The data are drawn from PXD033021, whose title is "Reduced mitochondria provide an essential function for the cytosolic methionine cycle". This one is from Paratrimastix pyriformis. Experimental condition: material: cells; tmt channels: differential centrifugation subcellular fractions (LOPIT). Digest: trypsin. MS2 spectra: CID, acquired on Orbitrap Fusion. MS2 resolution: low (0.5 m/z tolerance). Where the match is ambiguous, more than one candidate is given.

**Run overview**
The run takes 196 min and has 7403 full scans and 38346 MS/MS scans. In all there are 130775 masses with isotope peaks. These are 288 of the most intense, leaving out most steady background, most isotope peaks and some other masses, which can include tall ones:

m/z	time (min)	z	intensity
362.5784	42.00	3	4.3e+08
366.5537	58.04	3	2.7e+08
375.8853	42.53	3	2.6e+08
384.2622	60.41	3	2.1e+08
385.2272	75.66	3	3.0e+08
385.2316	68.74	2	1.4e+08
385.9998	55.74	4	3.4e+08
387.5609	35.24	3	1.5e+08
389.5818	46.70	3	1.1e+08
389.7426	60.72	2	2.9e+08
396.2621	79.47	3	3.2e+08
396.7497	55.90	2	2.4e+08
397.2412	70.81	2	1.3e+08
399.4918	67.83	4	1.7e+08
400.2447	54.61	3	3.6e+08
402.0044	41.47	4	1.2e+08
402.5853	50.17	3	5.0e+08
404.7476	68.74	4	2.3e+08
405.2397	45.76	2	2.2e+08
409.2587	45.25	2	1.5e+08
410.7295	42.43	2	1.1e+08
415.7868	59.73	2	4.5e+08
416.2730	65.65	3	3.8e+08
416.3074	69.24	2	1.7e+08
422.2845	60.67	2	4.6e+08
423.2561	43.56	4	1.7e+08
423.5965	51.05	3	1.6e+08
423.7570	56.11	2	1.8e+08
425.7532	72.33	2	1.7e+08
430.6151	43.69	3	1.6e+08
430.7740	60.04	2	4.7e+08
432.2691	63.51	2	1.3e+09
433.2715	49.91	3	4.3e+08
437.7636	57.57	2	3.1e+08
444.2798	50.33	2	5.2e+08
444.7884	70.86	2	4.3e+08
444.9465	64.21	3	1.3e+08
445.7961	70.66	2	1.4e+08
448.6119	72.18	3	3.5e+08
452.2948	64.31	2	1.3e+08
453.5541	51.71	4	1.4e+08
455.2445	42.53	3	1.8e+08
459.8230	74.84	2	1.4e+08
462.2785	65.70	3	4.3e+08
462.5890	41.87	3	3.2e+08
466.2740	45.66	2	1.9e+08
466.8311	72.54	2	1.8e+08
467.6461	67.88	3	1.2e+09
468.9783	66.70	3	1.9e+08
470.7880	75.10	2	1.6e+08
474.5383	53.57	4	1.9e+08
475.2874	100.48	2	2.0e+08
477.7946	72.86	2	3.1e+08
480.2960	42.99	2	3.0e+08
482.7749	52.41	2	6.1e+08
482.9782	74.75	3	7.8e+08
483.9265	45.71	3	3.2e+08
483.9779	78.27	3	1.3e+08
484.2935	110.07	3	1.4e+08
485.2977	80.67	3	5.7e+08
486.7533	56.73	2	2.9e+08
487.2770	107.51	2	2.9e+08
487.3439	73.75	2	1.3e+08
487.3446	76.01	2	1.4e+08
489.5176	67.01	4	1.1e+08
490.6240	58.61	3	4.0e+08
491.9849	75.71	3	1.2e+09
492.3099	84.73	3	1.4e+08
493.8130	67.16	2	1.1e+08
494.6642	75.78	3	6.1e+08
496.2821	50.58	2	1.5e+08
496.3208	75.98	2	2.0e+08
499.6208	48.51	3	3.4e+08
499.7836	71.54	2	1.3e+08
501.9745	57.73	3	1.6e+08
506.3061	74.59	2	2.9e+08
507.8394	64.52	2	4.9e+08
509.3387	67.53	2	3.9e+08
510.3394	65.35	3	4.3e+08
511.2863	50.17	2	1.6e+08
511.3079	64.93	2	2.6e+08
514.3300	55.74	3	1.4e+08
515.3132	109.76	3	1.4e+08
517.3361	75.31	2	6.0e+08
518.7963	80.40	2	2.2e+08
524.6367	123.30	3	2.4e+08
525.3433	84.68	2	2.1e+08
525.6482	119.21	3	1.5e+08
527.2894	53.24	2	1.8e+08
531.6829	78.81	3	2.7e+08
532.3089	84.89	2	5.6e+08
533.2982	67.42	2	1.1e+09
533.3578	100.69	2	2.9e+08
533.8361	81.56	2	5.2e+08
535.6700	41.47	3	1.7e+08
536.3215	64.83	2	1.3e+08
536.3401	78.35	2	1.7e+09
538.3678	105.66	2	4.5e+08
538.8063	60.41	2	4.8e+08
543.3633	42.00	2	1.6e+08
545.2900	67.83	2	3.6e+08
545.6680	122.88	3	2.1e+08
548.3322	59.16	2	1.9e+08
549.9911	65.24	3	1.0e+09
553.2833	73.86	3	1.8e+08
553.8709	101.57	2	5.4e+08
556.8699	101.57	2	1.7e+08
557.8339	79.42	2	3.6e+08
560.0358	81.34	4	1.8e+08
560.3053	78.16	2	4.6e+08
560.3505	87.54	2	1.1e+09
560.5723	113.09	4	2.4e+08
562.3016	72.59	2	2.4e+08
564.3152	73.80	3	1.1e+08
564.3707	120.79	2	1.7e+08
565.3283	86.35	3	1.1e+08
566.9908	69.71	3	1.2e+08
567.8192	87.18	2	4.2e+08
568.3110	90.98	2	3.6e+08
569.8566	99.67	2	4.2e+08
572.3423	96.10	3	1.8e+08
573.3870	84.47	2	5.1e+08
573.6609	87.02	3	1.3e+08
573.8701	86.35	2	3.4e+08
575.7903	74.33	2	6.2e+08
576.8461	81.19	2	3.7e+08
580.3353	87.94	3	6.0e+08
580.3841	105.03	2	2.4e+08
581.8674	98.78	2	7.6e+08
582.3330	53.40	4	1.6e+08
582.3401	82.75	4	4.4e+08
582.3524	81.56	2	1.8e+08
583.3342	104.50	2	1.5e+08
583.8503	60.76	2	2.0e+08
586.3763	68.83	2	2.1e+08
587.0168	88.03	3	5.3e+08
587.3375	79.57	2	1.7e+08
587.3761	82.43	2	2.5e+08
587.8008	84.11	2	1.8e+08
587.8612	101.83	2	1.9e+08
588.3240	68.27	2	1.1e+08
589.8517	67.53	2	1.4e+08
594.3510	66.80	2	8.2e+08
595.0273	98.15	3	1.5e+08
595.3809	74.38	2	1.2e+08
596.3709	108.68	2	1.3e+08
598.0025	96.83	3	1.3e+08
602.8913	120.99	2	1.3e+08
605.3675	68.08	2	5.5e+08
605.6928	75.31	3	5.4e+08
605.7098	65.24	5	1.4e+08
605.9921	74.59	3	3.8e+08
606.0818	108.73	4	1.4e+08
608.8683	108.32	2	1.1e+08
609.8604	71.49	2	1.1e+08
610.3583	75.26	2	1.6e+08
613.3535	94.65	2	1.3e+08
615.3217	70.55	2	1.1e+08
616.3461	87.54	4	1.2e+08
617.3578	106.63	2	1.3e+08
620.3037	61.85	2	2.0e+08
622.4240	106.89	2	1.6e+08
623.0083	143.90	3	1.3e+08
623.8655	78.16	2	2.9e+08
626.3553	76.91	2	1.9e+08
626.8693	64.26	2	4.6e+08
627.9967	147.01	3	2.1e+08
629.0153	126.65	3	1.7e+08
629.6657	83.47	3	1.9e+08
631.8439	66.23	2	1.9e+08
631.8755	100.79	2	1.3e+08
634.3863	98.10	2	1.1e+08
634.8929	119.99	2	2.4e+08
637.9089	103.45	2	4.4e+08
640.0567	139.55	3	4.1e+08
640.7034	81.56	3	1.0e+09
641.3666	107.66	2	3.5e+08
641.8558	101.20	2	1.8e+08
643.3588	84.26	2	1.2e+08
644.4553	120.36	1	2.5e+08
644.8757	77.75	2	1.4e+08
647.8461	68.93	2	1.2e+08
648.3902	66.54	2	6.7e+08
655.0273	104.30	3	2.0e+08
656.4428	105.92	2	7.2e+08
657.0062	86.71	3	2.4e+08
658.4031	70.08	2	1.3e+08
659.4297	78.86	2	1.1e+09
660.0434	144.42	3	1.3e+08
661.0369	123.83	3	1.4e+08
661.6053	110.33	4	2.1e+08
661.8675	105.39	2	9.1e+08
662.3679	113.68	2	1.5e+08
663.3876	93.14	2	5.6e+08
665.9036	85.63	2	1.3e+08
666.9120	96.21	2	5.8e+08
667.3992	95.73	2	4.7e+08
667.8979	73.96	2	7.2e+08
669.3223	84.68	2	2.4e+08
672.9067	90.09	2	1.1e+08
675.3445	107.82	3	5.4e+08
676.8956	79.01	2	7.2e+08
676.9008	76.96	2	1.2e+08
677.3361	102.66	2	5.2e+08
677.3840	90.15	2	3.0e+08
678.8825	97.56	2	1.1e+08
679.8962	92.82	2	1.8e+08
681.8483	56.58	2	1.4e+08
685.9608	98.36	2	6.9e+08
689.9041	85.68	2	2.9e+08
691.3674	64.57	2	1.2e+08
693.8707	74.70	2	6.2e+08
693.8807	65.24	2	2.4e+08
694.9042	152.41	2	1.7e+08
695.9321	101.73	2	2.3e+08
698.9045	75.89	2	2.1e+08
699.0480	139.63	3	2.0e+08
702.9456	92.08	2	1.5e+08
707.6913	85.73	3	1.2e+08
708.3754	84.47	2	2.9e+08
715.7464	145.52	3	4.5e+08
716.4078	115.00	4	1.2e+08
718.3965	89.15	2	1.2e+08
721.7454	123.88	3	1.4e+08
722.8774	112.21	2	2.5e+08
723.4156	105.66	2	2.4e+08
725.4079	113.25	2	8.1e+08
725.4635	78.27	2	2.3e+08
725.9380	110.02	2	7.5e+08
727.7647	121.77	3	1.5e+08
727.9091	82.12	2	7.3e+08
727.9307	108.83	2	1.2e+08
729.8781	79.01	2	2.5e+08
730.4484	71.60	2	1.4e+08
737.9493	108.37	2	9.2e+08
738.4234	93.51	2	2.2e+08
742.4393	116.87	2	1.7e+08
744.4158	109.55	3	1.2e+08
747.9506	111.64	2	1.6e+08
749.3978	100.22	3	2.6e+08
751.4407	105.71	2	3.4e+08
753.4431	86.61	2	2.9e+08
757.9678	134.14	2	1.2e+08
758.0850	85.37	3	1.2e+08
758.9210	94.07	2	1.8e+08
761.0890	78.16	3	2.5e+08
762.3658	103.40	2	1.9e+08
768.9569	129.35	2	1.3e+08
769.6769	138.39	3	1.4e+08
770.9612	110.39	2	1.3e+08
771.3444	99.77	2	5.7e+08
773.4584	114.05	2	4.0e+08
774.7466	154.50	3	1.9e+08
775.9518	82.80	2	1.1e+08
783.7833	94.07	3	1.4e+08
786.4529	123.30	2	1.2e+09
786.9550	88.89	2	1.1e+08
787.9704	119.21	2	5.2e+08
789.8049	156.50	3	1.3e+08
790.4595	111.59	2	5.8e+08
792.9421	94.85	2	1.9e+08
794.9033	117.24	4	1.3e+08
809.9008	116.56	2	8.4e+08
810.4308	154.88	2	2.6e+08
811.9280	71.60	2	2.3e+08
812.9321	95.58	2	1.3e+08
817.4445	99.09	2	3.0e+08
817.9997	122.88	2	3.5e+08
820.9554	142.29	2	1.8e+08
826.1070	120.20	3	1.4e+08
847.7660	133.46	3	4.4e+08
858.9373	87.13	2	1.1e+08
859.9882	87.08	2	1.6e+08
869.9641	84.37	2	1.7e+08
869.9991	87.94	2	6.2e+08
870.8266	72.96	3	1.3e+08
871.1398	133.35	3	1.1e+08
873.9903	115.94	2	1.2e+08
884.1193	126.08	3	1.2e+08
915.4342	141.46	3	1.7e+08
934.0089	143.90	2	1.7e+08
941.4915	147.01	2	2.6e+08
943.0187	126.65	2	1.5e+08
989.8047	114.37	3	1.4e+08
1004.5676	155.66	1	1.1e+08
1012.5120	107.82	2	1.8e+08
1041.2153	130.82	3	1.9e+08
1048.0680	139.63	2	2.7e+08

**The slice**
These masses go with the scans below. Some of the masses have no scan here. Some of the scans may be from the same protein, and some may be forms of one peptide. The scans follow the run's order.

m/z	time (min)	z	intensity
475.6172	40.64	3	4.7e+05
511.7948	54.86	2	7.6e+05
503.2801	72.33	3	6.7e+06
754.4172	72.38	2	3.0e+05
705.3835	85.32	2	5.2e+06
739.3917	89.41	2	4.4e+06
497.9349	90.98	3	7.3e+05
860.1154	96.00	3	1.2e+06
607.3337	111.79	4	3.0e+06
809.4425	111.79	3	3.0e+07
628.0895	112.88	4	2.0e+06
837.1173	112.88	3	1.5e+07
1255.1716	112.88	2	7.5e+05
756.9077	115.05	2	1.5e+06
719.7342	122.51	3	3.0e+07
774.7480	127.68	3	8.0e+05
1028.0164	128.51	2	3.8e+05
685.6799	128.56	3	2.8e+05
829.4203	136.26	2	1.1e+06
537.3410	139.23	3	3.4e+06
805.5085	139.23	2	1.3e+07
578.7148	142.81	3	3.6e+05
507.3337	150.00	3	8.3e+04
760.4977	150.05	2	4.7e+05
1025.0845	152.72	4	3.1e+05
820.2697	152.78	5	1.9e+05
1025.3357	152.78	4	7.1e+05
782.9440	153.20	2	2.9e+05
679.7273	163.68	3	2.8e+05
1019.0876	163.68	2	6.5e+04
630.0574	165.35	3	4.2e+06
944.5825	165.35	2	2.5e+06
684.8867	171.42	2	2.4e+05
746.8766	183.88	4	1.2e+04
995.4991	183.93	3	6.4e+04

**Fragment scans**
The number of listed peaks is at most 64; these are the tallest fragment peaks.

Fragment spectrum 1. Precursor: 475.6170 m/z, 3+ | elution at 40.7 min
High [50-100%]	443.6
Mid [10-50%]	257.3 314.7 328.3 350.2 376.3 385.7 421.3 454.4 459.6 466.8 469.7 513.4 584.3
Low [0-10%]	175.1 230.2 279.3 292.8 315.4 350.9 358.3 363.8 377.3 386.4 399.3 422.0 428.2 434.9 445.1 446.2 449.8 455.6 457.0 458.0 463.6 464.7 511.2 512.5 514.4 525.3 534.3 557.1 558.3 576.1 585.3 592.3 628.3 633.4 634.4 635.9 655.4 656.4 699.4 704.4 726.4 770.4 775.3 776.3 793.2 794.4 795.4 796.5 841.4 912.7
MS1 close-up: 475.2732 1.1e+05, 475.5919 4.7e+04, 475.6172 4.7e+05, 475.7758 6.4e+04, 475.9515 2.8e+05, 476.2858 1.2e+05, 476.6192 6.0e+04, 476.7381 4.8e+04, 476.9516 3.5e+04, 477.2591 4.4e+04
Peptide call: (+229.16)-AAGQAAAAAHK(+229.16) (confidence 99%)
Protein: Hydroxylamine reductase (PAPYR_368, A0ABQ8UW65)
Assigned peaks: y2^2 (257.3); b5^2 (314.7); y4^2 (328.3); b6^2 (350.2); y1-H2O (358.3); y5^2 (363.8); y1 (376.3); y1+i (377.3); b7^2 (385.7); y6^2 (399.3); b8^2 (421.3); y7^2 (434.9); precursor-H2O^3 (469.7); y2 (513.4); y2+i (514.4); b10^2 (525.3); y3 (584.3); y3+i (585.3); b5 (628.3); y4 (655.4); y4+i (656.4); b6 (699.4); y5 (726.4); b7 (770.4); b8 (841.4)

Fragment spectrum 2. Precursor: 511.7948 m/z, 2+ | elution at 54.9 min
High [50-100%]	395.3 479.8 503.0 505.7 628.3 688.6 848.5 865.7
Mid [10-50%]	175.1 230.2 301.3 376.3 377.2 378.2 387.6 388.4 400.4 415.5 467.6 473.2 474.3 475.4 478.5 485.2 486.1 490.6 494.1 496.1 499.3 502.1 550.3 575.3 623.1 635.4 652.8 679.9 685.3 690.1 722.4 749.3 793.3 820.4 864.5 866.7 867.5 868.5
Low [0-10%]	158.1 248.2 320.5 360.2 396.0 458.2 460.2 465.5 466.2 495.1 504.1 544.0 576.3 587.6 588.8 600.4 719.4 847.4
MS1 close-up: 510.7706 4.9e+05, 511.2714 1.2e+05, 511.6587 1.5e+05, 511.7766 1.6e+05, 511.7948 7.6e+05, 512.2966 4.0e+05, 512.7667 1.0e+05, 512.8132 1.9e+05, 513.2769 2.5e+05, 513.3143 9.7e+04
Peptide call: (+229.16)-AVVEGYR (confidence 85%)
Protein: Maltase (PAPYR_2976, A0ABQ8UVG1)
Assigned peaks: y1-NH3 (158.1); y1 (175.1); b1 (301.3); y3-NH3 (378.2); y3 (395.3); b2 (400.4); b3 (499.3); precursor-H2O^2 (503.0); a4 (600.4); b4 (628.3); b5 (685.3); y6 (722.4); b6 (848.5)

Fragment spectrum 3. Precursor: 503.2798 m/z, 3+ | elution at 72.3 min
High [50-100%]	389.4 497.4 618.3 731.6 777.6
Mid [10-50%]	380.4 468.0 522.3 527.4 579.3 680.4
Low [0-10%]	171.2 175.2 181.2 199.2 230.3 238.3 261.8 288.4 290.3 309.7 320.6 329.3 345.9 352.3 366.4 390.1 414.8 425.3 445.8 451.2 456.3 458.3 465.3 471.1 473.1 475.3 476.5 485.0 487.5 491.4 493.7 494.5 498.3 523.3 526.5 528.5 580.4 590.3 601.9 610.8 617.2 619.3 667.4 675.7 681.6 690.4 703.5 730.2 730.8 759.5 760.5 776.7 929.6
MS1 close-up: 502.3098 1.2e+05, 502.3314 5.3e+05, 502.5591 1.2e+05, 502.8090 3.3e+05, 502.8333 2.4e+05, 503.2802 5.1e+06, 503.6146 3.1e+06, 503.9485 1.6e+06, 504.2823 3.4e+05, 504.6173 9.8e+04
Peptide call: (+229.16)-VEC(+57.02)LPTGPHIR (confidence 99%)
Protein: Maltase (PAPYR_2976, A0ABQ8UVG1)
Assigned peaks: y1 (175.2); y4^2 (261.8); y2 (288.4); y5^2 (290.3); b1 (329.3); y7-H2O^2 (380.4); y7^2 (389.4); y8^2 (445.8); b6-H2O^2 (456.3); b2 (458.3); b6^2 (465.3); precursor-H2O^3 (497.4); y4 (522.3); y4+i (523.3); y5 (579.3); y5+i (580.4); b9^2 (610.8); b3 (618.3); b3+i (619.3); b10^2 (667.4); y6 (680.4); y6+i (681.6); b4 (731.6); y7-H2O (759.5); y7-H2O+i (760.5); y7 (777.6)

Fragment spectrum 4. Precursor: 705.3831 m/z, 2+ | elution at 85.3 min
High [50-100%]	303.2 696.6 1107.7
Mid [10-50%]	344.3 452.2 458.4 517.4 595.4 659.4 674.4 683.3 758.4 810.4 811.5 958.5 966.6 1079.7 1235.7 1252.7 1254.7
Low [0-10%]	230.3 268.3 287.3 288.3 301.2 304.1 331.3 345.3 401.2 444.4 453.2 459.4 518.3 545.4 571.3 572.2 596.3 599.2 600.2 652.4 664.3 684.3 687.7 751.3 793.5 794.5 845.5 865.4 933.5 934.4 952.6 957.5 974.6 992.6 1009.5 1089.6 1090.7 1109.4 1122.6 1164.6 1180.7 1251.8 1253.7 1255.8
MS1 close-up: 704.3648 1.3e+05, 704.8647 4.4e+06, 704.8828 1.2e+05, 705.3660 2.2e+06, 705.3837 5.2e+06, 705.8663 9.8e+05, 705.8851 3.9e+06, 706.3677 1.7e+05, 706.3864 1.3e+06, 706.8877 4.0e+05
Peptide call: (+229.16)-TLTNVSFDGAR (confidence 99%)
Protein: Hydroxylamine reductase (PAPYR_368, A0ABQ8UW65)
Assigned peaks: y3 (303.2); b1 (331.3); y4-NH3 (401.2); b2 (444.4); a3 (517.4); b3 (545.4); y6 (652.4); b4 (659.4); precursor-H2O^2 (696.6); b5 (758.4); b6 (845.5); y8 (865.4); y9 (966.6); b7-H2O (974.6); b7 (992.6); y10 (1079.7); b8-H2O (1089.6); b8 (1107.7); b9 (1164.6); b10 (1235.7)

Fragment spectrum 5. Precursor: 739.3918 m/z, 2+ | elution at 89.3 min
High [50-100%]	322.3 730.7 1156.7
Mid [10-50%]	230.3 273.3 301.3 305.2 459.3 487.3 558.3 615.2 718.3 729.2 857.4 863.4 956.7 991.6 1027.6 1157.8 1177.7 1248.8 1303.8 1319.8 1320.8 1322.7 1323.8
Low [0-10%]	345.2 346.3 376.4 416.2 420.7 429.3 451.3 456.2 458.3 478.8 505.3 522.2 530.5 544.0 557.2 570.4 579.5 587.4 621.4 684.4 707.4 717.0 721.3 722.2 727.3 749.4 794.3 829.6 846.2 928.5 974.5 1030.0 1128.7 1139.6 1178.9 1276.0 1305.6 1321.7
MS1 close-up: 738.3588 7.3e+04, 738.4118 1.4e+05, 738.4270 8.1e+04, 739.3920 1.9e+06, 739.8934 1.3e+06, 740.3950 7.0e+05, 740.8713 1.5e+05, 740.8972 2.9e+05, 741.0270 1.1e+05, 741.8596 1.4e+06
Peptide call: (+229.16)-AWQNQVAEFR (confidence 99%)
Protein: Hydroxylamine reductase (PAPYR_368, A0ABQ8UW65)
Assigned peaks: a1 (273.3); b1 (301.3); y2-NH3 (305.2); y2 (322.3); y3 (451.3); a2 (459.3); b2 (487.3); y4-NH3 (505.3); y4 (522.2); a3 (587.4); y5 (621.4); precursor-H2O^2 (730.7); y6 (749.4); a5 (829.6); b5 (857.4); y7 (863.4); b6 (956.7); y8-NH3 (974.5); y8 (991.6); b7 (1027.6); a8 (1128.7); b8-NH3 (1139.6); b8 (1156.7); b8+i (1157.8); y9 (1177.7); b9 (1303.8)

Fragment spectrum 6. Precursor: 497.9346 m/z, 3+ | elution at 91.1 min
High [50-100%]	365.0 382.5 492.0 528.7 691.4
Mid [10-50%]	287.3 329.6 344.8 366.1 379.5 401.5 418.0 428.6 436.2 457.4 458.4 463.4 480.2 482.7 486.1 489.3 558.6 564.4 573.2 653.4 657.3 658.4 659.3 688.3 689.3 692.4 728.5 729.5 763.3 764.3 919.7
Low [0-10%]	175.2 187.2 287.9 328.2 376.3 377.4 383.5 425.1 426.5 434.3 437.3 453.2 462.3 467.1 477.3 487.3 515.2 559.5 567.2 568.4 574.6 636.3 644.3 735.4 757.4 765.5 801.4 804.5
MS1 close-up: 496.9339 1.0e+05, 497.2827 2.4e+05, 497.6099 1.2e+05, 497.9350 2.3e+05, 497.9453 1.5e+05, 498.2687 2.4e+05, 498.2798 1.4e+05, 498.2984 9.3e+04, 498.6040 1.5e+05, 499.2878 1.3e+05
Peptide call: (+229.16)-GVAAYLDHAW(+3.99)R (confidence 90%)
Protein: Hydroxylamine reductase (PAPYR_368, A0ABQ8UW65)
Assigned peaks: y1 (175.2); b1 (287.3); y5^2 (344.8); y2 (365.0); y2+i (366.1); y6^2 (401.5); y3 (436.2); y3+i (437.3); b3 (457.4); y7^2 (482.7); precursor-H2O^3 (492.0); b8^2 (528.7); b9^2 (564.4); y4 (573.2); b10^2 (659.3); y5 (688.3); y5+i (689.3); b5 (691.4); b5+i (692.4); y6 (801.4); b6 (804.5); b7 (919.7)

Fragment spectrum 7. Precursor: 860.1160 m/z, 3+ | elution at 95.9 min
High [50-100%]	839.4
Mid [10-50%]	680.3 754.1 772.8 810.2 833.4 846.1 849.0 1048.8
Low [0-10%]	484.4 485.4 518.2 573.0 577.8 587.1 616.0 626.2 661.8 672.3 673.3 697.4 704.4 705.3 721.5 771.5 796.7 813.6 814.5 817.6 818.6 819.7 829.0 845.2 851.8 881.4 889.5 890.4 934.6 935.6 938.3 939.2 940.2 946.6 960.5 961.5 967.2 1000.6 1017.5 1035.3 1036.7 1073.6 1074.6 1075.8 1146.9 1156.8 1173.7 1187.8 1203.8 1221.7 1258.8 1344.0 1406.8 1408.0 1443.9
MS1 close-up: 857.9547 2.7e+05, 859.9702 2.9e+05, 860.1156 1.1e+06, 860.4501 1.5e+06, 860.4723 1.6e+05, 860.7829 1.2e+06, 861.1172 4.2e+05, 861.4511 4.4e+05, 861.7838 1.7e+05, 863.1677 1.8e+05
Peptide call: (+229.16)-GTGVQVYTHGEM(+15.99)LAANGYPVLR (confidence 99%)
Protein: Hydroxylamine reductase (PAPYR_368, A0ABQ8UW65)
Assigned peaks: y4 (484.4); b11^2 (680.3); b6 (771.5); y14^2 (772.8); b13^2 (810.2); y7 (818.6); y7+i (819.7); y8 (889.5); y8+i (890.4); b7 (934.6); b7+i (935.6); y9 (960.5); y10 (1073.6); y13 (1406.8)

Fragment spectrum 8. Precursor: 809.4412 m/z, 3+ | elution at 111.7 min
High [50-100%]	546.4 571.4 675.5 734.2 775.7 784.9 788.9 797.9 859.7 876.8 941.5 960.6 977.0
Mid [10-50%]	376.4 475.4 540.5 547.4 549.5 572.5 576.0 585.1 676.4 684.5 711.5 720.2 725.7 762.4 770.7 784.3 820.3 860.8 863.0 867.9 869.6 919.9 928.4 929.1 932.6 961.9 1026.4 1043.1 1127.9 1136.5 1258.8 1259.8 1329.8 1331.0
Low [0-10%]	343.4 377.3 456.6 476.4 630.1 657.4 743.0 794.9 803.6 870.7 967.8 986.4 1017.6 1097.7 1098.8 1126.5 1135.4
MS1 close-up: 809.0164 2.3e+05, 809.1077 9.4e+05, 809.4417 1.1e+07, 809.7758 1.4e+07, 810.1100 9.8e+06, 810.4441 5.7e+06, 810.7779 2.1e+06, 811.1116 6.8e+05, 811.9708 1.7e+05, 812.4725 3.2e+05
Peptide call: (+229.16)-LLDLGQC(+57.02)NDAHTAIEAVK(+229.16) (confidence 99%)
Protein: Hydroxylamine reductase (PAPYR_368, A0ABQ8UW65)
Assigned peaks: b1 (343.4); y1 (376.4); y1+i (377.3); y2 (475.4); y2+i (476.4); y3 (546.4); y3+i (547.4); y8^2 (549.5); b3 (571.4); b3+i (572.5); y9^2 (585.1); b9^2 (630.1); y4-H2O (657.4); y4 (675.5); y4+i (676.4); b4 (684.5); b11^2 (734.2); b12^2 (784.3); precursor-H2O^3 (803.6); b13^2 (820.3); y6 (859.7); y6+i (860.8); y14-H2O^2 (863.0); b6 (869.6); b6+i (870.7); b14^2 (876.8); y15^2 (928.4); y7 (960.6); y16^2 (986.4); b17^2 (1026.4); y8 (1097.7); y8+i (1098.8); b9 (1258.8); b9+i (1259.8); b10 (1329.8); b10+i (1331.0)

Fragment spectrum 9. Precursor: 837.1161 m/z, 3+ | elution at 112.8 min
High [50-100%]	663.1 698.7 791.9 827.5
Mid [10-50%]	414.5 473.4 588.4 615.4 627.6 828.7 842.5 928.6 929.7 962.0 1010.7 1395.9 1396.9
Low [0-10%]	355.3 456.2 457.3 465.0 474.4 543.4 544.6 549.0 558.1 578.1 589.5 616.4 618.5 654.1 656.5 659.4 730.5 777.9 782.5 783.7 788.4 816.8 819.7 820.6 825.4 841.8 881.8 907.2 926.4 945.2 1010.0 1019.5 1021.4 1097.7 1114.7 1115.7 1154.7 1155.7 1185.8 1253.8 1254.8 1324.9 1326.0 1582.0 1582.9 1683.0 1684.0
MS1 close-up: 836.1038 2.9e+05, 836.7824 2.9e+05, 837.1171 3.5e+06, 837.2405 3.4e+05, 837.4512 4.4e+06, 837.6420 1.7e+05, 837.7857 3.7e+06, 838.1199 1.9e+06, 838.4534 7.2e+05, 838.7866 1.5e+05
Peptide call: (+229.16)-GVASAPTDPEVAAWTPAADPK(+229.16) (confidence 99%)
Protein: Hydroxylamine reductase (PAPYR_368, A0ABQ8UW65)
Assigned peaks: y6^2 (414.5); y2 (473.4); y2+i (474.4); b10^2 (578.1); y3 (588.4); y3+i (589.5); b5 (615.4); b5+i (616.4); b11-H2O^2 (618.5); b11^2 (627.6); b12-H2O^2 (654.1); y4 (659.4); b12^2 (663.1); b13^2 (698.7); y5 (730.5); y6 (827.5); y6+i (828.7); y7 or b8 (928.6); b18^2 (962.0); y8-NH3 (1097.7); y8 (1114.7); y8+i (1115.7); b10 (1154.7); b10+i (1155.7); y9 (1185.8); b11 (1253.8); b11+i (1254.8); b12 (1324.9); b12+i (1326.0); b13 (1395.9); b13+i (1396.9); b15 (1683.0)

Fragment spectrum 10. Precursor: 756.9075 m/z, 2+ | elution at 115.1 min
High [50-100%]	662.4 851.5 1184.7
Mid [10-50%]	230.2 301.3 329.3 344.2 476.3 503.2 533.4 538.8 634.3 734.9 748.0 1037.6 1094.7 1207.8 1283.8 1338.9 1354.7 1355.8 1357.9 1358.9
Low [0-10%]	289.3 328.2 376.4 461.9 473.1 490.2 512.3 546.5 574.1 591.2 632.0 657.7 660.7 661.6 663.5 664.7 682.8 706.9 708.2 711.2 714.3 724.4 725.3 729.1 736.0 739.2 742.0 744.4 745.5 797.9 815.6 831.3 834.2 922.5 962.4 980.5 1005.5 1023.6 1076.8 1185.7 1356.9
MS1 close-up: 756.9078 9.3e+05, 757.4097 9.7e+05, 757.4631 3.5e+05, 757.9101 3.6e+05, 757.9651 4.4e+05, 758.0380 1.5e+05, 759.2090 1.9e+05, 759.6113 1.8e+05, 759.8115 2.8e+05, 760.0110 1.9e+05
Peptide call: (+229.16)-VFGEPYTAIMR (confidence 99%)
Protein: Maltase (PAPYR_2976, A0ABQ8UVG1)
Assigned peaks: y2-NH3 (289.3); a1 (301.3); b1 (329.3); b2 (476.3); y4 (490.2); b3 (533.4); a4 (634.3); b4 (662.4); b4+i (663.5); precursor-H2O^2 (748.0); y7 (851.5); b6 (922.5); y8-H2O (962.4); y8 (980.5); b7-H2O (1005.5); b7 (1023.6); y9 (1037.6); b8-H2O (1076.8); b8 (1094.7); y10 (1184.7); y10+i (1185.7); b9 (1207.8); b10 (1338.9)

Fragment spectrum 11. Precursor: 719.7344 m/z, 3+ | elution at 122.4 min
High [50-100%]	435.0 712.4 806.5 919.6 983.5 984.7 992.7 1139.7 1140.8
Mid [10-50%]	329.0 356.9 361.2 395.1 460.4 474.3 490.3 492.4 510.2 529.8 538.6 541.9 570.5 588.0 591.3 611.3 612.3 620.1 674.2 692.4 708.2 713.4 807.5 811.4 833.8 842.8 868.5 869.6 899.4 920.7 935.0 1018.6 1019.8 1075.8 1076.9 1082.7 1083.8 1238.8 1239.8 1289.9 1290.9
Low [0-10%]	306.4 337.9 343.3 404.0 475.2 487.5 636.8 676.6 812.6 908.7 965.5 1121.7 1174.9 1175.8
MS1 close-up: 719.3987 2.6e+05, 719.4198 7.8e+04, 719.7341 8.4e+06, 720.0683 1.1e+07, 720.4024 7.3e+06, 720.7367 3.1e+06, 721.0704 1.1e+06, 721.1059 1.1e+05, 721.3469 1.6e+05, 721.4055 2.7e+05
Peptide call: (+229.16)-IFTTNLVGVDGVTHIADR (confidence 99%)
Protein: a variant or close relative of Hydroxylamine reductase (PAPYR_368, A0ABQ8UW65)
Assigned peaks: y5^2 (306.4); b1 (343.3); y6^2 (356.9); y3 (361.2); b5^2 (404.0); y8^2 (435.0); b6^2 (460.4); y4 (474.3); y4+i (475.2); b2 (490.3); y9^2 (492.4); y10^2 (541.9); y11^2 (570.5); b9^2 (588.0); b3 (591.3); y5 (611.3); y5+i (612.3); y12^2 (620.1); b11^2 (674.2); y13^2 (676.6); b4 (692.4); y6 (712.4); y6+i (713.4); b5 (806.5); b5+i (807.5); y7 (811.4); y7+i (812.6); b14^2 (842.8); y8 (868.5); y8+i (869.6); b6 (919.6); b6+i (920.7); b16^2 (935.0); y9-H2O (965.5); y9 (983.5); y9+i (984.7); b7 (1018.6); b8 (1075.8); y10 (1082.7); y11-H2O (1121.7); y11 (1139.7); y11+i (1140.8); b9 (1174.9); b9+i (1175.8); y12 (1238.8); y12+i (1239.8); b10 (1289.9)

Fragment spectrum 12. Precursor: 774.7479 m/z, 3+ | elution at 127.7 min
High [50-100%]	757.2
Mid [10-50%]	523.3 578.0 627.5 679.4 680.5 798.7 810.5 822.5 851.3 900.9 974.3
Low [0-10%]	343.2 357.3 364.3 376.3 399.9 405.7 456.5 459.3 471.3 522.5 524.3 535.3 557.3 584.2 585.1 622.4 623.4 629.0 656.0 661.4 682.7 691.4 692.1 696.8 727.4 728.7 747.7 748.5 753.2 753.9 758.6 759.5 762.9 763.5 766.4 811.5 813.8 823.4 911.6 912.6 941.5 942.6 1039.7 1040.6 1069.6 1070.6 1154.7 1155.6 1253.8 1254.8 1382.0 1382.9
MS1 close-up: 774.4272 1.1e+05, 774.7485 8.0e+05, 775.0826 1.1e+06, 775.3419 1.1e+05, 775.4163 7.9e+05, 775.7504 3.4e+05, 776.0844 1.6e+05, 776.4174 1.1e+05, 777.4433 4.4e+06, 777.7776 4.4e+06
Peptide call: (+229.16)-TPEVAALQDVQMMGVM(+15.99)K(+229.16) (confidence 99%)
Protein: a variant or close relative of Hydroxylamine reductase (PAPYR_368, A0ABQ8UW65)
Assigned peaks: y1 (376.3); y5^2 (405.7); b7^2 (456.5); y6^2 (471.3); y2 (523.3); y2+i (524.3); y7^2 (535.3); b3 (557.3); b9^2 (578.0); y8^2 (585.1); y3 (622.4); y3+i (623.4); b10^2 (627.5); y4-H2O (661.4); y4 (679.4); y4+i (680.5); b11^2 (691.4); b5 (727.4); b12^2 (757.2); y11^2 (762.9); y12^2 (798.7); y5 (810.5); y5+i (811.5); b13^2 (822.5); b14^2 (851.3); b15^2 (900.9); b7 (911.6); b7+i (912.6); y6 (941.5); y6+i (942.6); b16^2 (974.3); b8 (1039.7); b8+i (1040.6); y7 (1069.6); y7+i (1070.6); b9 (1154.7); b10 (1253.8); b10+i (1254.8)

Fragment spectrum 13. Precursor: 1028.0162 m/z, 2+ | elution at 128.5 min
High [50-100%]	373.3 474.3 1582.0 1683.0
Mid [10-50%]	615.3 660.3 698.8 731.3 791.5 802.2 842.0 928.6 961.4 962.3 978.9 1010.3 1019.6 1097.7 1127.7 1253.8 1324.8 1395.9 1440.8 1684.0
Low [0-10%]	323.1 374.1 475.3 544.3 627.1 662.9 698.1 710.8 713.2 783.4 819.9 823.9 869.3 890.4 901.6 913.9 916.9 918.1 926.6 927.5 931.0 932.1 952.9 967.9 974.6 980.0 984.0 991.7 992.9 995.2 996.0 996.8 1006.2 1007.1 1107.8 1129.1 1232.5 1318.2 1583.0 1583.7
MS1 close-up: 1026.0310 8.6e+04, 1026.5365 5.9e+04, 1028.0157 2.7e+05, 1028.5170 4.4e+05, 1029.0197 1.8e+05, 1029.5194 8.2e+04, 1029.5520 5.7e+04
Relative to scan 9, the neutral mass is about 454.31 Da lighter. The peaks in common include scan 9's b11, b12, b13 and b15. Moved by the same mass: scan 9's y6 to 373.3 (y4 here), y8 to 660.3 (y6 here), y9 to 731.3 (y7 here).
Peptide call: (+229.16)-GVASAPTDPEVAAWTPAAD (confidence 99%)
Protein: Hydroxylamine reductase (PAPYR_368, A0ABQ8UW65)
Assigned peaks: y4 (373.3); y5 (474.3); y5+i (475.3); b4 (544.3); y6 (660.3); y7 (731.3); y9 (901.6); b8 (928.6); y11 (1127.7); b11 (1253.8); b12 (1324.8); b13 (1395.9); y14 (1440.8); b14 (1582.0); b14+i (1583.0); b15 (1683.0); b15+i (1684.0)

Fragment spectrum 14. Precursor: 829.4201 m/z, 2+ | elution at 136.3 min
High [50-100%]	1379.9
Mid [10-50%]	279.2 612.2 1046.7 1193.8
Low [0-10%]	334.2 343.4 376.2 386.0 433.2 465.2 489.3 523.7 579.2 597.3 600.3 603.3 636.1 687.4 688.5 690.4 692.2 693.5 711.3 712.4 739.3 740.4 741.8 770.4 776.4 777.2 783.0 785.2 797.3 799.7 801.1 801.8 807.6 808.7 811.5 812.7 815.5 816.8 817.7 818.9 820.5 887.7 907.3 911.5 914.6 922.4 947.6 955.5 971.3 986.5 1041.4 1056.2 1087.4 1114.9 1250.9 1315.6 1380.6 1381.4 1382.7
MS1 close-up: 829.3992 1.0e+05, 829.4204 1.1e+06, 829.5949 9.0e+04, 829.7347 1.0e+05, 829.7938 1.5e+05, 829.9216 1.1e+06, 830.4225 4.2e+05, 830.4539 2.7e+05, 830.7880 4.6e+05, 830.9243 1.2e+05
Peptide call: (+229.16)-ISQEPYVFGEPY (confidence 99%)
Protein: Maltase (PAPYR_2976, A0ABQ8UVG1)
Assigned peaks: y2 (279.2); y4 (465.2); y5 (612.2); b4 (687.4); b4+i (688.5); y6 (711.3); y6+i (712.4); precursor-H2O^2 (820.5); b6 (947.6); b7 (1046.7); b8 (1193.8); y11 (1315.6); b10 (1379.9)

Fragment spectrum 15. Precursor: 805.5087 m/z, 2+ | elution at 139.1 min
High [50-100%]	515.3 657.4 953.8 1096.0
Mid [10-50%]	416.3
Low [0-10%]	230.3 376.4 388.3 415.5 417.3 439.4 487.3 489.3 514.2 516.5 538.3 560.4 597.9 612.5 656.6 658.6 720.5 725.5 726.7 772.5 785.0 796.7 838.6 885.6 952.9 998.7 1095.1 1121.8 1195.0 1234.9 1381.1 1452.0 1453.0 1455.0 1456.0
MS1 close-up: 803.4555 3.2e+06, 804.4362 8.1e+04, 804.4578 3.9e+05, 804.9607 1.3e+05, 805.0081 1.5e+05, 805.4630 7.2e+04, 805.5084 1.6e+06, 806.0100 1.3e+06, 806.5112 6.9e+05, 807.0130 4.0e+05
Peptide call: (+229.16)-WVPIIDPAIK(+229.16) (confidence 99%)
Protein: Maltase (PAPYR_2976, A0ABQ8UVG1)
Assigned peaks: y1 (376.4); a1 (388.3); b1 (416.3); b1+i (417.3); a2 (487.3); y2 (489.3); b2 (515.3); b2+i (516.5); y3 (560.4); b3 (612.5); y4 (657.4); y4+i (658.6); b4 (725.5); y5 (772.5); b5 (838.6); y6 (885.6); b6 (953.8); y8 (1096.0); b8 (1121.8); y9 (1195.0); b9 (1234.9)

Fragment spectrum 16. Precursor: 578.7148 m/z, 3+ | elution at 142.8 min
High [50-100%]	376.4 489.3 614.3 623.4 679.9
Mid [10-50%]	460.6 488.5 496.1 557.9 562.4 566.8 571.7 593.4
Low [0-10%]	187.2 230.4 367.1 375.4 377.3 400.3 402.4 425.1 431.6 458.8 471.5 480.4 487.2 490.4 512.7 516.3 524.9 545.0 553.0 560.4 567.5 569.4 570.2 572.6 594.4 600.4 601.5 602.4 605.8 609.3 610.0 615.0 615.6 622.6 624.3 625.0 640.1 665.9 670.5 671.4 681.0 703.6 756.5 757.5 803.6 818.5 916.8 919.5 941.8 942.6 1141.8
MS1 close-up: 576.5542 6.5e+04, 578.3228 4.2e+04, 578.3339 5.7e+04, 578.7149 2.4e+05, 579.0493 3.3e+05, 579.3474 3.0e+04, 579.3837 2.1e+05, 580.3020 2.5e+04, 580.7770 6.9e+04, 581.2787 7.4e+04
Peptide call: (+229.16)-HLIPILDTLLK(+229.16) (confidence 99%)
Protein: Uncharacterized protein (PAPYR_1825, A0ABQ8URD0)
Assigned peaks: b1 (367.1); y1 (376.4); y1+i (377.3); b5^2 (402.4); b6^2 (458.8); b2 (480.4); y2 (489.3); y2+i (490.4); b7^2 (516.3); b8-H2O^2 (557.9); y8-H2O^2 (562.4); b8^2 (566.8); y8^2 (571.7); b3 (593.4); b3+i (594.4); y3 (602.4); b9-H2O^2 (614.3); b9^2 (623.4); b10^2 (679.9); y4 (703.6); b5 (803.6); y5 (818.5); b6 (916.8); y8 (1141.8)

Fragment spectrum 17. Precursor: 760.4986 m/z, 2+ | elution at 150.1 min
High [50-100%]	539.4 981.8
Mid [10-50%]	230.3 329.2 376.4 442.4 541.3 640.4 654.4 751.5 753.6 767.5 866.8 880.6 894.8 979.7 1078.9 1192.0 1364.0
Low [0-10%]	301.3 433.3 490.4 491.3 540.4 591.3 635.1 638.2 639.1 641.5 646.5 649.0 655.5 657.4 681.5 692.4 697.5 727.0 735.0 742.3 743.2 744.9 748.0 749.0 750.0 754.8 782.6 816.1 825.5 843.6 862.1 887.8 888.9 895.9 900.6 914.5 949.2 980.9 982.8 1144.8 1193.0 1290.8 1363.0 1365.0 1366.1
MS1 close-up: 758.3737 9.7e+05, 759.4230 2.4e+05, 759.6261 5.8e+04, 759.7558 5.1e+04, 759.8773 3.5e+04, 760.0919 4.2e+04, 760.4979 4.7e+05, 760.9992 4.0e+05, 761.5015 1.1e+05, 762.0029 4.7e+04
Peptide call: (+229.16)-VLVVLLDYK(+229.16) (confidence 99%)
Protein: Uncharacterized protein (PAPYR_1825, A0ABQ8URD0)
Assigned peaks: a1 (301.3); b1 (329.2); y1 (376.4); b2 (442.4); y6^2 (490.4); y2 (539.4); y2+i (540.4); b3 (541.3); b4 (640.4); b4+i (641.5); y3 (654.4); y3+i (655.5); precursor-H2O^2 (751.5); b5 (753.6); y4 (767.5); b6 (866.8); y5 (880.6); y6 (979.7); b7 (981.8); b7+i (982.8); y7 (1078.9); b8 (1144.8); y8 (1192.0); y8+i (1193.0)

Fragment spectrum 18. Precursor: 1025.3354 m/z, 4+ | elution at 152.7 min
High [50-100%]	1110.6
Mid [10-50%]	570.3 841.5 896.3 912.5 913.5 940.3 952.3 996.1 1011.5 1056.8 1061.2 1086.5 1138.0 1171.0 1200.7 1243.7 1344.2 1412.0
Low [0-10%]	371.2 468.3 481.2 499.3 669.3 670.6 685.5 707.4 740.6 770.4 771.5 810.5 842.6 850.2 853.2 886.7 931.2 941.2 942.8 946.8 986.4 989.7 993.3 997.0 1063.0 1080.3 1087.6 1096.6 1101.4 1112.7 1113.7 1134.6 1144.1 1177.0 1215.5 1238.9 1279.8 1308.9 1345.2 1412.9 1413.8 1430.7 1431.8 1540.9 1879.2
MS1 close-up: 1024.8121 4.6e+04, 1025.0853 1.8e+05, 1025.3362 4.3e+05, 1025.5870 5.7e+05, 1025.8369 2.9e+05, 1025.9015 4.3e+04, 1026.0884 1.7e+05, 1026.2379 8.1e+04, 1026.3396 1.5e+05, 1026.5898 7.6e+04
Peptide call: (+229.16)-VTLAAPLETLPLHLAGGHVVPLQEPAMTVAATVAQPVR as its M+1 isotope (confidence 95%)
Protein: Maltase (PAPYR_2976, A0ABQ8UVG1)
Assigned peaks: y3 (371.2); y4 (499.3); y5 (570.3); y6 (669.3); b5 (685.5); b20^3 (740.6); y7 (770.4); y7+i (771.5); y8 (841.5); y8+i (842.6); b14^2 (850.2); b23^3 (853.2); b24^3 (896.3); y9 (912.5); y9+i (913.5); y18^2 (940.3); b26^3 (952.3); y19^2 (989.7); b27^3 (996.1); y10 or b18^2 (1011.5); b30^3 (1086.5); b20^2 (1110.6); y11 (1112.7); y11+i (1113.7); b10 (1238.9); y12 (1243.7); b24^2 (1344.2); y14 (1412.0); y14+i (1412.9); y15 (1540.9)

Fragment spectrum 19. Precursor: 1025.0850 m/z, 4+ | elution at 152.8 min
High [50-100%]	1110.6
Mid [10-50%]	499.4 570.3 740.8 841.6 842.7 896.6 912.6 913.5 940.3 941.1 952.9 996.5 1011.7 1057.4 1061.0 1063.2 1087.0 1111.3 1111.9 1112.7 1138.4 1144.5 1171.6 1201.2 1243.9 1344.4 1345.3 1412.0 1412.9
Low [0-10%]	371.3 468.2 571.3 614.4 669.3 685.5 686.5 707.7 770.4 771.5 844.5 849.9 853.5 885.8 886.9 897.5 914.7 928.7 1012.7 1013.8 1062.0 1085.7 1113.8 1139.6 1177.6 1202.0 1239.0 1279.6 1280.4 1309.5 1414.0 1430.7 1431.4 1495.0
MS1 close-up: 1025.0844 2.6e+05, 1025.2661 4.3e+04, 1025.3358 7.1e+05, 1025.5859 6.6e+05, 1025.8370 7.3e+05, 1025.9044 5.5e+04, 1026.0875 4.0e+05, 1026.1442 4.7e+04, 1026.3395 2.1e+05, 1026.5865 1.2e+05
Peptide call: (+229.16)-VTLAAPLETLPLHLAGGHVVPLQEPAMTVAATVAQPVR (confidence 98%)
Protein: Maltase (PAPYR_2976, A0ABQ8UVG1)
Assigned peaks: y3 (371.3); y4 (499.4); y5 (570.3); b4 (614.4); y6 (669.3); b5 (685.5); b19^3 (707.7); b20^3 (740.8); y7 (770.4); y8 (841.6); b23^3 (853.5); b15^2 (885.8); b24^3 (896.6); y9 (912.6); b25^3 (928.7); y18^2 (940.3); y10 (1011.7); y10+i (1012.7); b19^2 (1061.0); b20^2 (1110.6); y11 (1112.7); y11+i (1113.8); y33^3 (1138.4); b10 (1239.0); y12 (1243.9); b23^2 (1279.6); y14 (1412.0); y14+i (1412.9); y28^2 (1430.7)

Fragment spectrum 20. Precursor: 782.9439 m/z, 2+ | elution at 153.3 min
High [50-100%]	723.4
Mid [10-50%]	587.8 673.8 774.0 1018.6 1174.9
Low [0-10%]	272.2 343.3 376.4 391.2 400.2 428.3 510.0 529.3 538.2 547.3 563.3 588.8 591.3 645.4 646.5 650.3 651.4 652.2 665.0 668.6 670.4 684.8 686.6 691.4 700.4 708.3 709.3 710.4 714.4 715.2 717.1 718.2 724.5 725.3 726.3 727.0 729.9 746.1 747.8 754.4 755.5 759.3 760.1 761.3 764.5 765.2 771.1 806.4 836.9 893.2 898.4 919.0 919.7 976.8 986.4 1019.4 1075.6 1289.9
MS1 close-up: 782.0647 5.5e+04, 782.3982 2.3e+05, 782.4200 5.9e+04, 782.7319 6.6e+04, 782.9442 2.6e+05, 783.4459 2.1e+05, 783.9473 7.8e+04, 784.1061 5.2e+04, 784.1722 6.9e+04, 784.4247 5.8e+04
Relative to scan 11, this peptide measures about 592.31 Da lighter. Recurring here: that scan's b1, b3, b5, b6, b7, b9 and b10. Moved by the same mass: that scan's y9 to 391.2 (y4 here), y11 to 547.3 (y6 here), y12 to 646.5 (y7 here).
Peptide call: (+229.16)-IFTTNLVGVDGVT (confidence 99%)
Protein: Hydroxylamine reductase (PAPYR_368, A0ABQ8UW65)
Assigned peaks: b1 (343.3); y4 (391.2); y6 (547.3); b3 (591.3); y7 (646.5); precursor-H2O^2 (774.0); b5 (806.4); b6 (919.7); b7 (1018.6); b9 (1174.9); b10 (1289.9)

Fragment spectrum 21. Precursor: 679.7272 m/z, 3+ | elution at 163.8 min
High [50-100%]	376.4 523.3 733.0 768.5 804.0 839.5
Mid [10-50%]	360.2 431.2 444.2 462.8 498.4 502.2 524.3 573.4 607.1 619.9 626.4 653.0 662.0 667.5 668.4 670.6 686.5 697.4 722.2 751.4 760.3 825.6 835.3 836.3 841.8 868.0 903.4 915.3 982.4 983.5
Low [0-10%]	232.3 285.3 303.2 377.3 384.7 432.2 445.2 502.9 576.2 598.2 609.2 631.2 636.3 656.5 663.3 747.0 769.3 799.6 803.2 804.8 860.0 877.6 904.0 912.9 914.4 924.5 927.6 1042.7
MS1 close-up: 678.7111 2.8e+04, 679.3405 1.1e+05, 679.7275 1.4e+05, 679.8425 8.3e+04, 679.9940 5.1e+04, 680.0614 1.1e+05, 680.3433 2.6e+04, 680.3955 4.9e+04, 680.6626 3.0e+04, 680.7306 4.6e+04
Peptide call: (+229.16)-GLPTVAGVADQILAAAGAGR (confidence 99%)
Protein: Hydroxylamine reductase (PAPYR_368, A0ABQ8UW65)
Assigned peaks: y3 (303.2); y4 (360.2); b6^2 (384.7); y5 (431.2); y5+i (432.2); y6 (502.2); y7 (573.4); y13^2 (607.1); b11^2 (619.9); y14-H2O^2 (626.4); y15-H2O^2 (662.0); b12-H2O^2 (667.5); y8 (686.5); b5 (697.4); b13^2 (733.0); b6 or b14^2 (768.5); b15^2 (804.0); b7 (825.6); b16^2 (839.5); b17^2 (868.0); b18^2 (904.0); b8 (924.5); y10 (927.6)

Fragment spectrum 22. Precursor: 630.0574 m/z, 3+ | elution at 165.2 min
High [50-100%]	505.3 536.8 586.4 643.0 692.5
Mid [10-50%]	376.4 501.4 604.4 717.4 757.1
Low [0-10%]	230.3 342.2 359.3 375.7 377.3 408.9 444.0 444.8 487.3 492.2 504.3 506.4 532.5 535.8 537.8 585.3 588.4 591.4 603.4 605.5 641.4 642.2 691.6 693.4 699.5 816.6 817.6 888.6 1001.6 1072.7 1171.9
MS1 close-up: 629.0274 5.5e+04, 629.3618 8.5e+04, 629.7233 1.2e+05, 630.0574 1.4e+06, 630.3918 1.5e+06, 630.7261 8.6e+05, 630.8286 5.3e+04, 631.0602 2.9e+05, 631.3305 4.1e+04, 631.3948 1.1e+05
Peptide call: (+229.16)-FLTPEALAVLVEK(+229.16) (confidence 99%)
Protein: Hydroxylamine reductase (PAPYR_368, A0ABQ8UW65)
Assigned peaks: y1 (376.4); y2-H2O (487.3); y2 (505.3); y2+i (506.4); b8^2 or y8^2 (536.8); b9^2 (586.4); b3 (591.4); y3 (604.4); y3+i (605.5); b10^2 (643.0); b11^2 (692.5); y4-H2O (699.5); y4 (717.4); y5 (816.6); b6 (888.6); b7 (1001.6); b8 (1072.7); b9 (1171.9)

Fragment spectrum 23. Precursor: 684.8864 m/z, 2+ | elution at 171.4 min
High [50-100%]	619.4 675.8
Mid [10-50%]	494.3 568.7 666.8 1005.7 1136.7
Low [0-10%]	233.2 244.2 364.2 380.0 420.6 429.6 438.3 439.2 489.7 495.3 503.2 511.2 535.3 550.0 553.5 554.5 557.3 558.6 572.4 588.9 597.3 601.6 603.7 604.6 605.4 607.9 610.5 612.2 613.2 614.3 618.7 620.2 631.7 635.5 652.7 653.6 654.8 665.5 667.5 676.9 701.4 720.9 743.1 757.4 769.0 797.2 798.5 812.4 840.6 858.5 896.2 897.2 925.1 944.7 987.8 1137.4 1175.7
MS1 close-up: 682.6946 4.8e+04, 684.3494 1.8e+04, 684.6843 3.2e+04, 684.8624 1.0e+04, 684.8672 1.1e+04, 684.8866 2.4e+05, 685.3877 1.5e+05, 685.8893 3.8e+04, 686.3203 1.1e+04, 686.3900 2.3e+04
Peptide call: (+229.16)-TIIEATFMTL (confidence 99%)
Protein: Hydroxylamine reductase (PAPYR_368, A0ABQ8UW65)
Assigned peaks: y2 (233.2); y3 (364.2); y4-NH3 (494.3); y4-NH3+i (495.3); y4 (511.2); b3 (557.3); y5 (612.2); y5+i (613.2); precursor-H2O^2 (675.8); b5 (757.4); b6-H2O (840.6); b6 (858.5); b7 (1005.7); b8 (1136.7)

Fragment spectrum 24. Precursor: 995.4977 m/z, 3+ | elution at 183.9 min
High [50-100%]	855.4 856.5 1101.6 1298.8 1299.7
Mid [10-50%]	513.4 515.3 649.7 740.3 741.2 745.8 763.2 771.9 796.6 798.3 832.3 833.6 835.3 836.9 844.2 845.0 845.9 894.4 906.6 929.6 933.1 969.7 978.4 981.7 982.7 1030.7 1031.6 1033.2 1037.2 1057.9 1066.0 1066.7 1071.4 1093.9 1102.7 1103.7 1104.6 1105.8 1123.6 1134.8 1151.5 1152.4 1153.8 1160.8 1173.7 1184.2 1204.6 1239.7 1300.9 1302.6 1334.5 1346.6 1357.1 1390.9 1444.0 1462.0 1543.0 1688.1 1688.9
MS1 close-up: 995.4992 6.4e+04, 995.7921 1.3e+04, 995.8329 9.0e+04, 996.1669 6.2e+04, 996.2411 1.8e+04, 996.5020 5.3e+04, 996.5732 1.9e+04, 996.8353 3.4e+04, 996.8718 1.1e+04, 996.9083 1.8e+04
Peptide call: (+229.16)-DFTFDPAQFPQAAFAAFVEELHTR (confidence 90%)
Protein: Maltase (PAPYR_2976, A0ABQ8UVG1)
Assigned peaks: b4 (740.3); y21^3 or b12^2 (798.3); b13^2 (833.6); y15^2 (844.2); b5 (855.4); b16^2 (978.4); y17^2 (981.7); y8 (1030.7); y8+i (1031.6); y19^2 (1066.0); y9 (1101.6); y9+i (1102.7); b8 (1151.5); b8+i (1152.4); b9 (1298.8); y11-NH3 (1302.6); y12 (1390.9)

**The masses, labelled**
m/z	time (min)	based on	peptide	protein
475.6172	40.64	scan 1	(+229.16)-AAGQAAAAAHK(+229.16)	Hydroxylamine reductase (A0ABQ8UW65)
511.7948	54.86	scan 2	(+229.16)-AVVEGYR	Maltase (A0ABQ8UVG1)
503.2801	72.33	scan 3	(+229.16)-VEC(+57.02)LPTGPHIR	Maltase (A0ABQ8UVG1)
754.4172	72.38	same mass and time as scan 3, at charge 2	(+229.16)-VEC(+57.02)LPTGPHIR	Maltase (A0ABQ8UVG1)
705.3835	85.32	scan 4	(+229.16)-TLTNVSFDGAR	Hydroxylamine reductase (A0ABQ8UW65)
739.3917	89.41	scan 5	(+229.16)-AWQNQVAEFR	Hydroxylamine reductase (A0ABQ8UW65)
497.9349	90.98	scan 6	(+229.16)-GVAAYLDHAW(+3.99)R	Hydroxylamine reductase (A0ABQ8UW65)
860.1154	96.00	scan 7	(+229.16)-GTGVQVYTHGEM(+15.99)LAANGYPVLR	Hydroxylamine reductase (A0ABQ8UW65)
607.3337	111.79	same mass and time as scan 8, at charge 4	(+229.16)-LLDLGQC(+57.02)NDAHTAIEAVK(+229.16)	Hydroxylamine reductase (A0ABQ8UW65)
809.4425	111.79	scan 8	(+229.16)-LLDLGQC(+57.02)NDAHTAIEAVK(+229.16)	Hydroxylamine reductase (A0ABQ8UW65)
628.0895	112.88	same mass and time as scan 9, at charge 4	(+229.16)-GVASAPTDPEVAAWTPAADPK(+229.16)	Hydroxylamine reductase (A0ABQ8UW65)
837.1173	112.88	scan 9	(+229.16)-GVASAPTDPEVAAWTPAADPK(+229.16)	Hydroxylamine reductase (A0ABQ8UW65)
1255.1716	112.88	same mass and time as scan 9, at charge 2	(+229.16)-GVASAPTDPEVAAWTPAADPK(+229.16)	Hydroxylamine reductase (A0ABQ8UW65)
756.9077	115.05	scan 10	(+229.16)-VFGEPYTAIMR	Maltase (A0ABQ8UVG1)
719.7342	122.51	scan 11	(+229.16)-IFTTNLVGVDGVTHIADR	a variant or close relative of Hydroxylamine reductase (A0ABQ8UW65)
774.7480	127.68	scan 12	(+229.16)-TPEVAALQDVQMMGVM(+15.99)K(+229.16)	a variant or close relative of Hydroxylamine reductase (A0ABQ8UW65)
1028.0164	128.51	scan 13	(+229.16)-GVASAPTDPEVAAWTPAAD	Hydroxylamine reductase (A0ABQ8UW65)
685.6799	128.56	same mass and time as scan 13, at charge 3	(+229.16)-GVASAPTDPEVAAWTPAAD	Hydroxylamine reductase (A0ABQ8UW65)
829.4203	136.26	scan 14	(+229.16)-ISQEPYVFGEPY	Maltase (A0ABQ8UVG1)
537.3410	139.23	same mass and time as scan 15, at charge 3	(+229.16)-WVPIIDPAIK(+229.16)	Maltase (A0ABQ8UVG1)
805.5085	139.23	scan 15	(+229.16)-WVPIIDPAIK(+229.16)	Maltase (A0ABQ8UVG1)
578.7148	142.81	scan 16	(+229.16)-HLIPILDTLLK(+229.16)	Uncharacterized protein (A0ABQ8URD0)
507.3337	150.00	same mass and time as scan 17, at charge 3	(+229.16)-VLVVLLDYK(+229.16)	Uncharacterized protein (A0ABQ8URD0)
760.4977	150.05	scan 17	(+229.16)-VLVVLLDYK(+229.16)	Uncharacterized protein (A0ABQ8URD0)
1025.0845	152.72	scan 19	(+229.16)-VTLAAPLETLPLHLAGGHVVPLQEPAMTVAATVAQPVR	Maltase (A0ABQ8UVG1)
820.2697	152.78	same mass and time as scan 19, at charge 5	(+229.16)-VTLAAPLETLPLHLAGGHVVPLQEPAMTVAATVAQPVR	Maltase (A0ABQ8UVG1)
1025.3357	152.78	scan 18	(+229.16)-VTLAAPLETLPLHLAGGHVVPLQEPAMTVAATVAQPVR as its M+1 isotope	Maltase (A0ABQ8UVG1)
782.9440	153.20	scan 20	(+229.16)-IFTTNLVGVDGVT	Hydroxylamine reductase (A0ABQ8UW65)
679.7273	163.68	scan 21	(+229.16)-GLPTVAGVADQILAAAGAGR	Hydroxylamine reductase (A0ABQ8UW65)
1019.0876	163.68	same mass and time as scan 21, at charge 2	(+229.16)-GLPTVAGVADQILAAAGAGR	Hydroxylamine reductase (A0ABQ8UW65)
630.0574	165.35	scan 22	(+229.16)-FLTPEALAVLVEK(+229.16)	Hydroxylamine reductase (A0ABQ8UW65)
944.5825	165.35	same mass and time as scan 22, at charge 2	(+229.16)-FLTPEALAVLVEK(+229.16)	Hydroxylamine reductase (A0ABQ8UW65)
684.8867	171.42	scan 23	(+229.16)-TIIEATFMTL	Hydroxylamine reductase (A0ABQ8UW65)
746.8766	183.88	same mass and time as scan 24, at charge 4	(+229.16)-DFTFDPAQFPQAAFAAFVEELHTR	Maltase (A0ABQ8UVG1)
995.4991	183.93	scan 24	(+229.16)-DFTFDPAQFPQAAFAAFVEELHTR	Maltase (A0ABQ8UVG1)

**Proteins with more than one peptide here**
- Scans 1, 4, 5, 6, 7, 8, 9, 11, 12, 13, 20, 21, 22 and 23: 14 peptides of Hydroxylamine reductase (PAPYR_368, A0ABQ8UW65) or of its close relatives.
- Scans 2, 3, 10, 14, 15, 18, 19 and 24: 7 peptides of Maltase (PAPYR_2976, A0ABQ8UVG1). These scans cover residues 61-71, 286-292, 313-336, 340-349, 597-613 and 705-742 of its 926 residues.
- Scans 16 and 17: 2 peptides of Uncharacterized protein (PAPYR_1825, A0ABQ8URD0). These scans cover residues 312-320 and 677-687 of its 765 residues.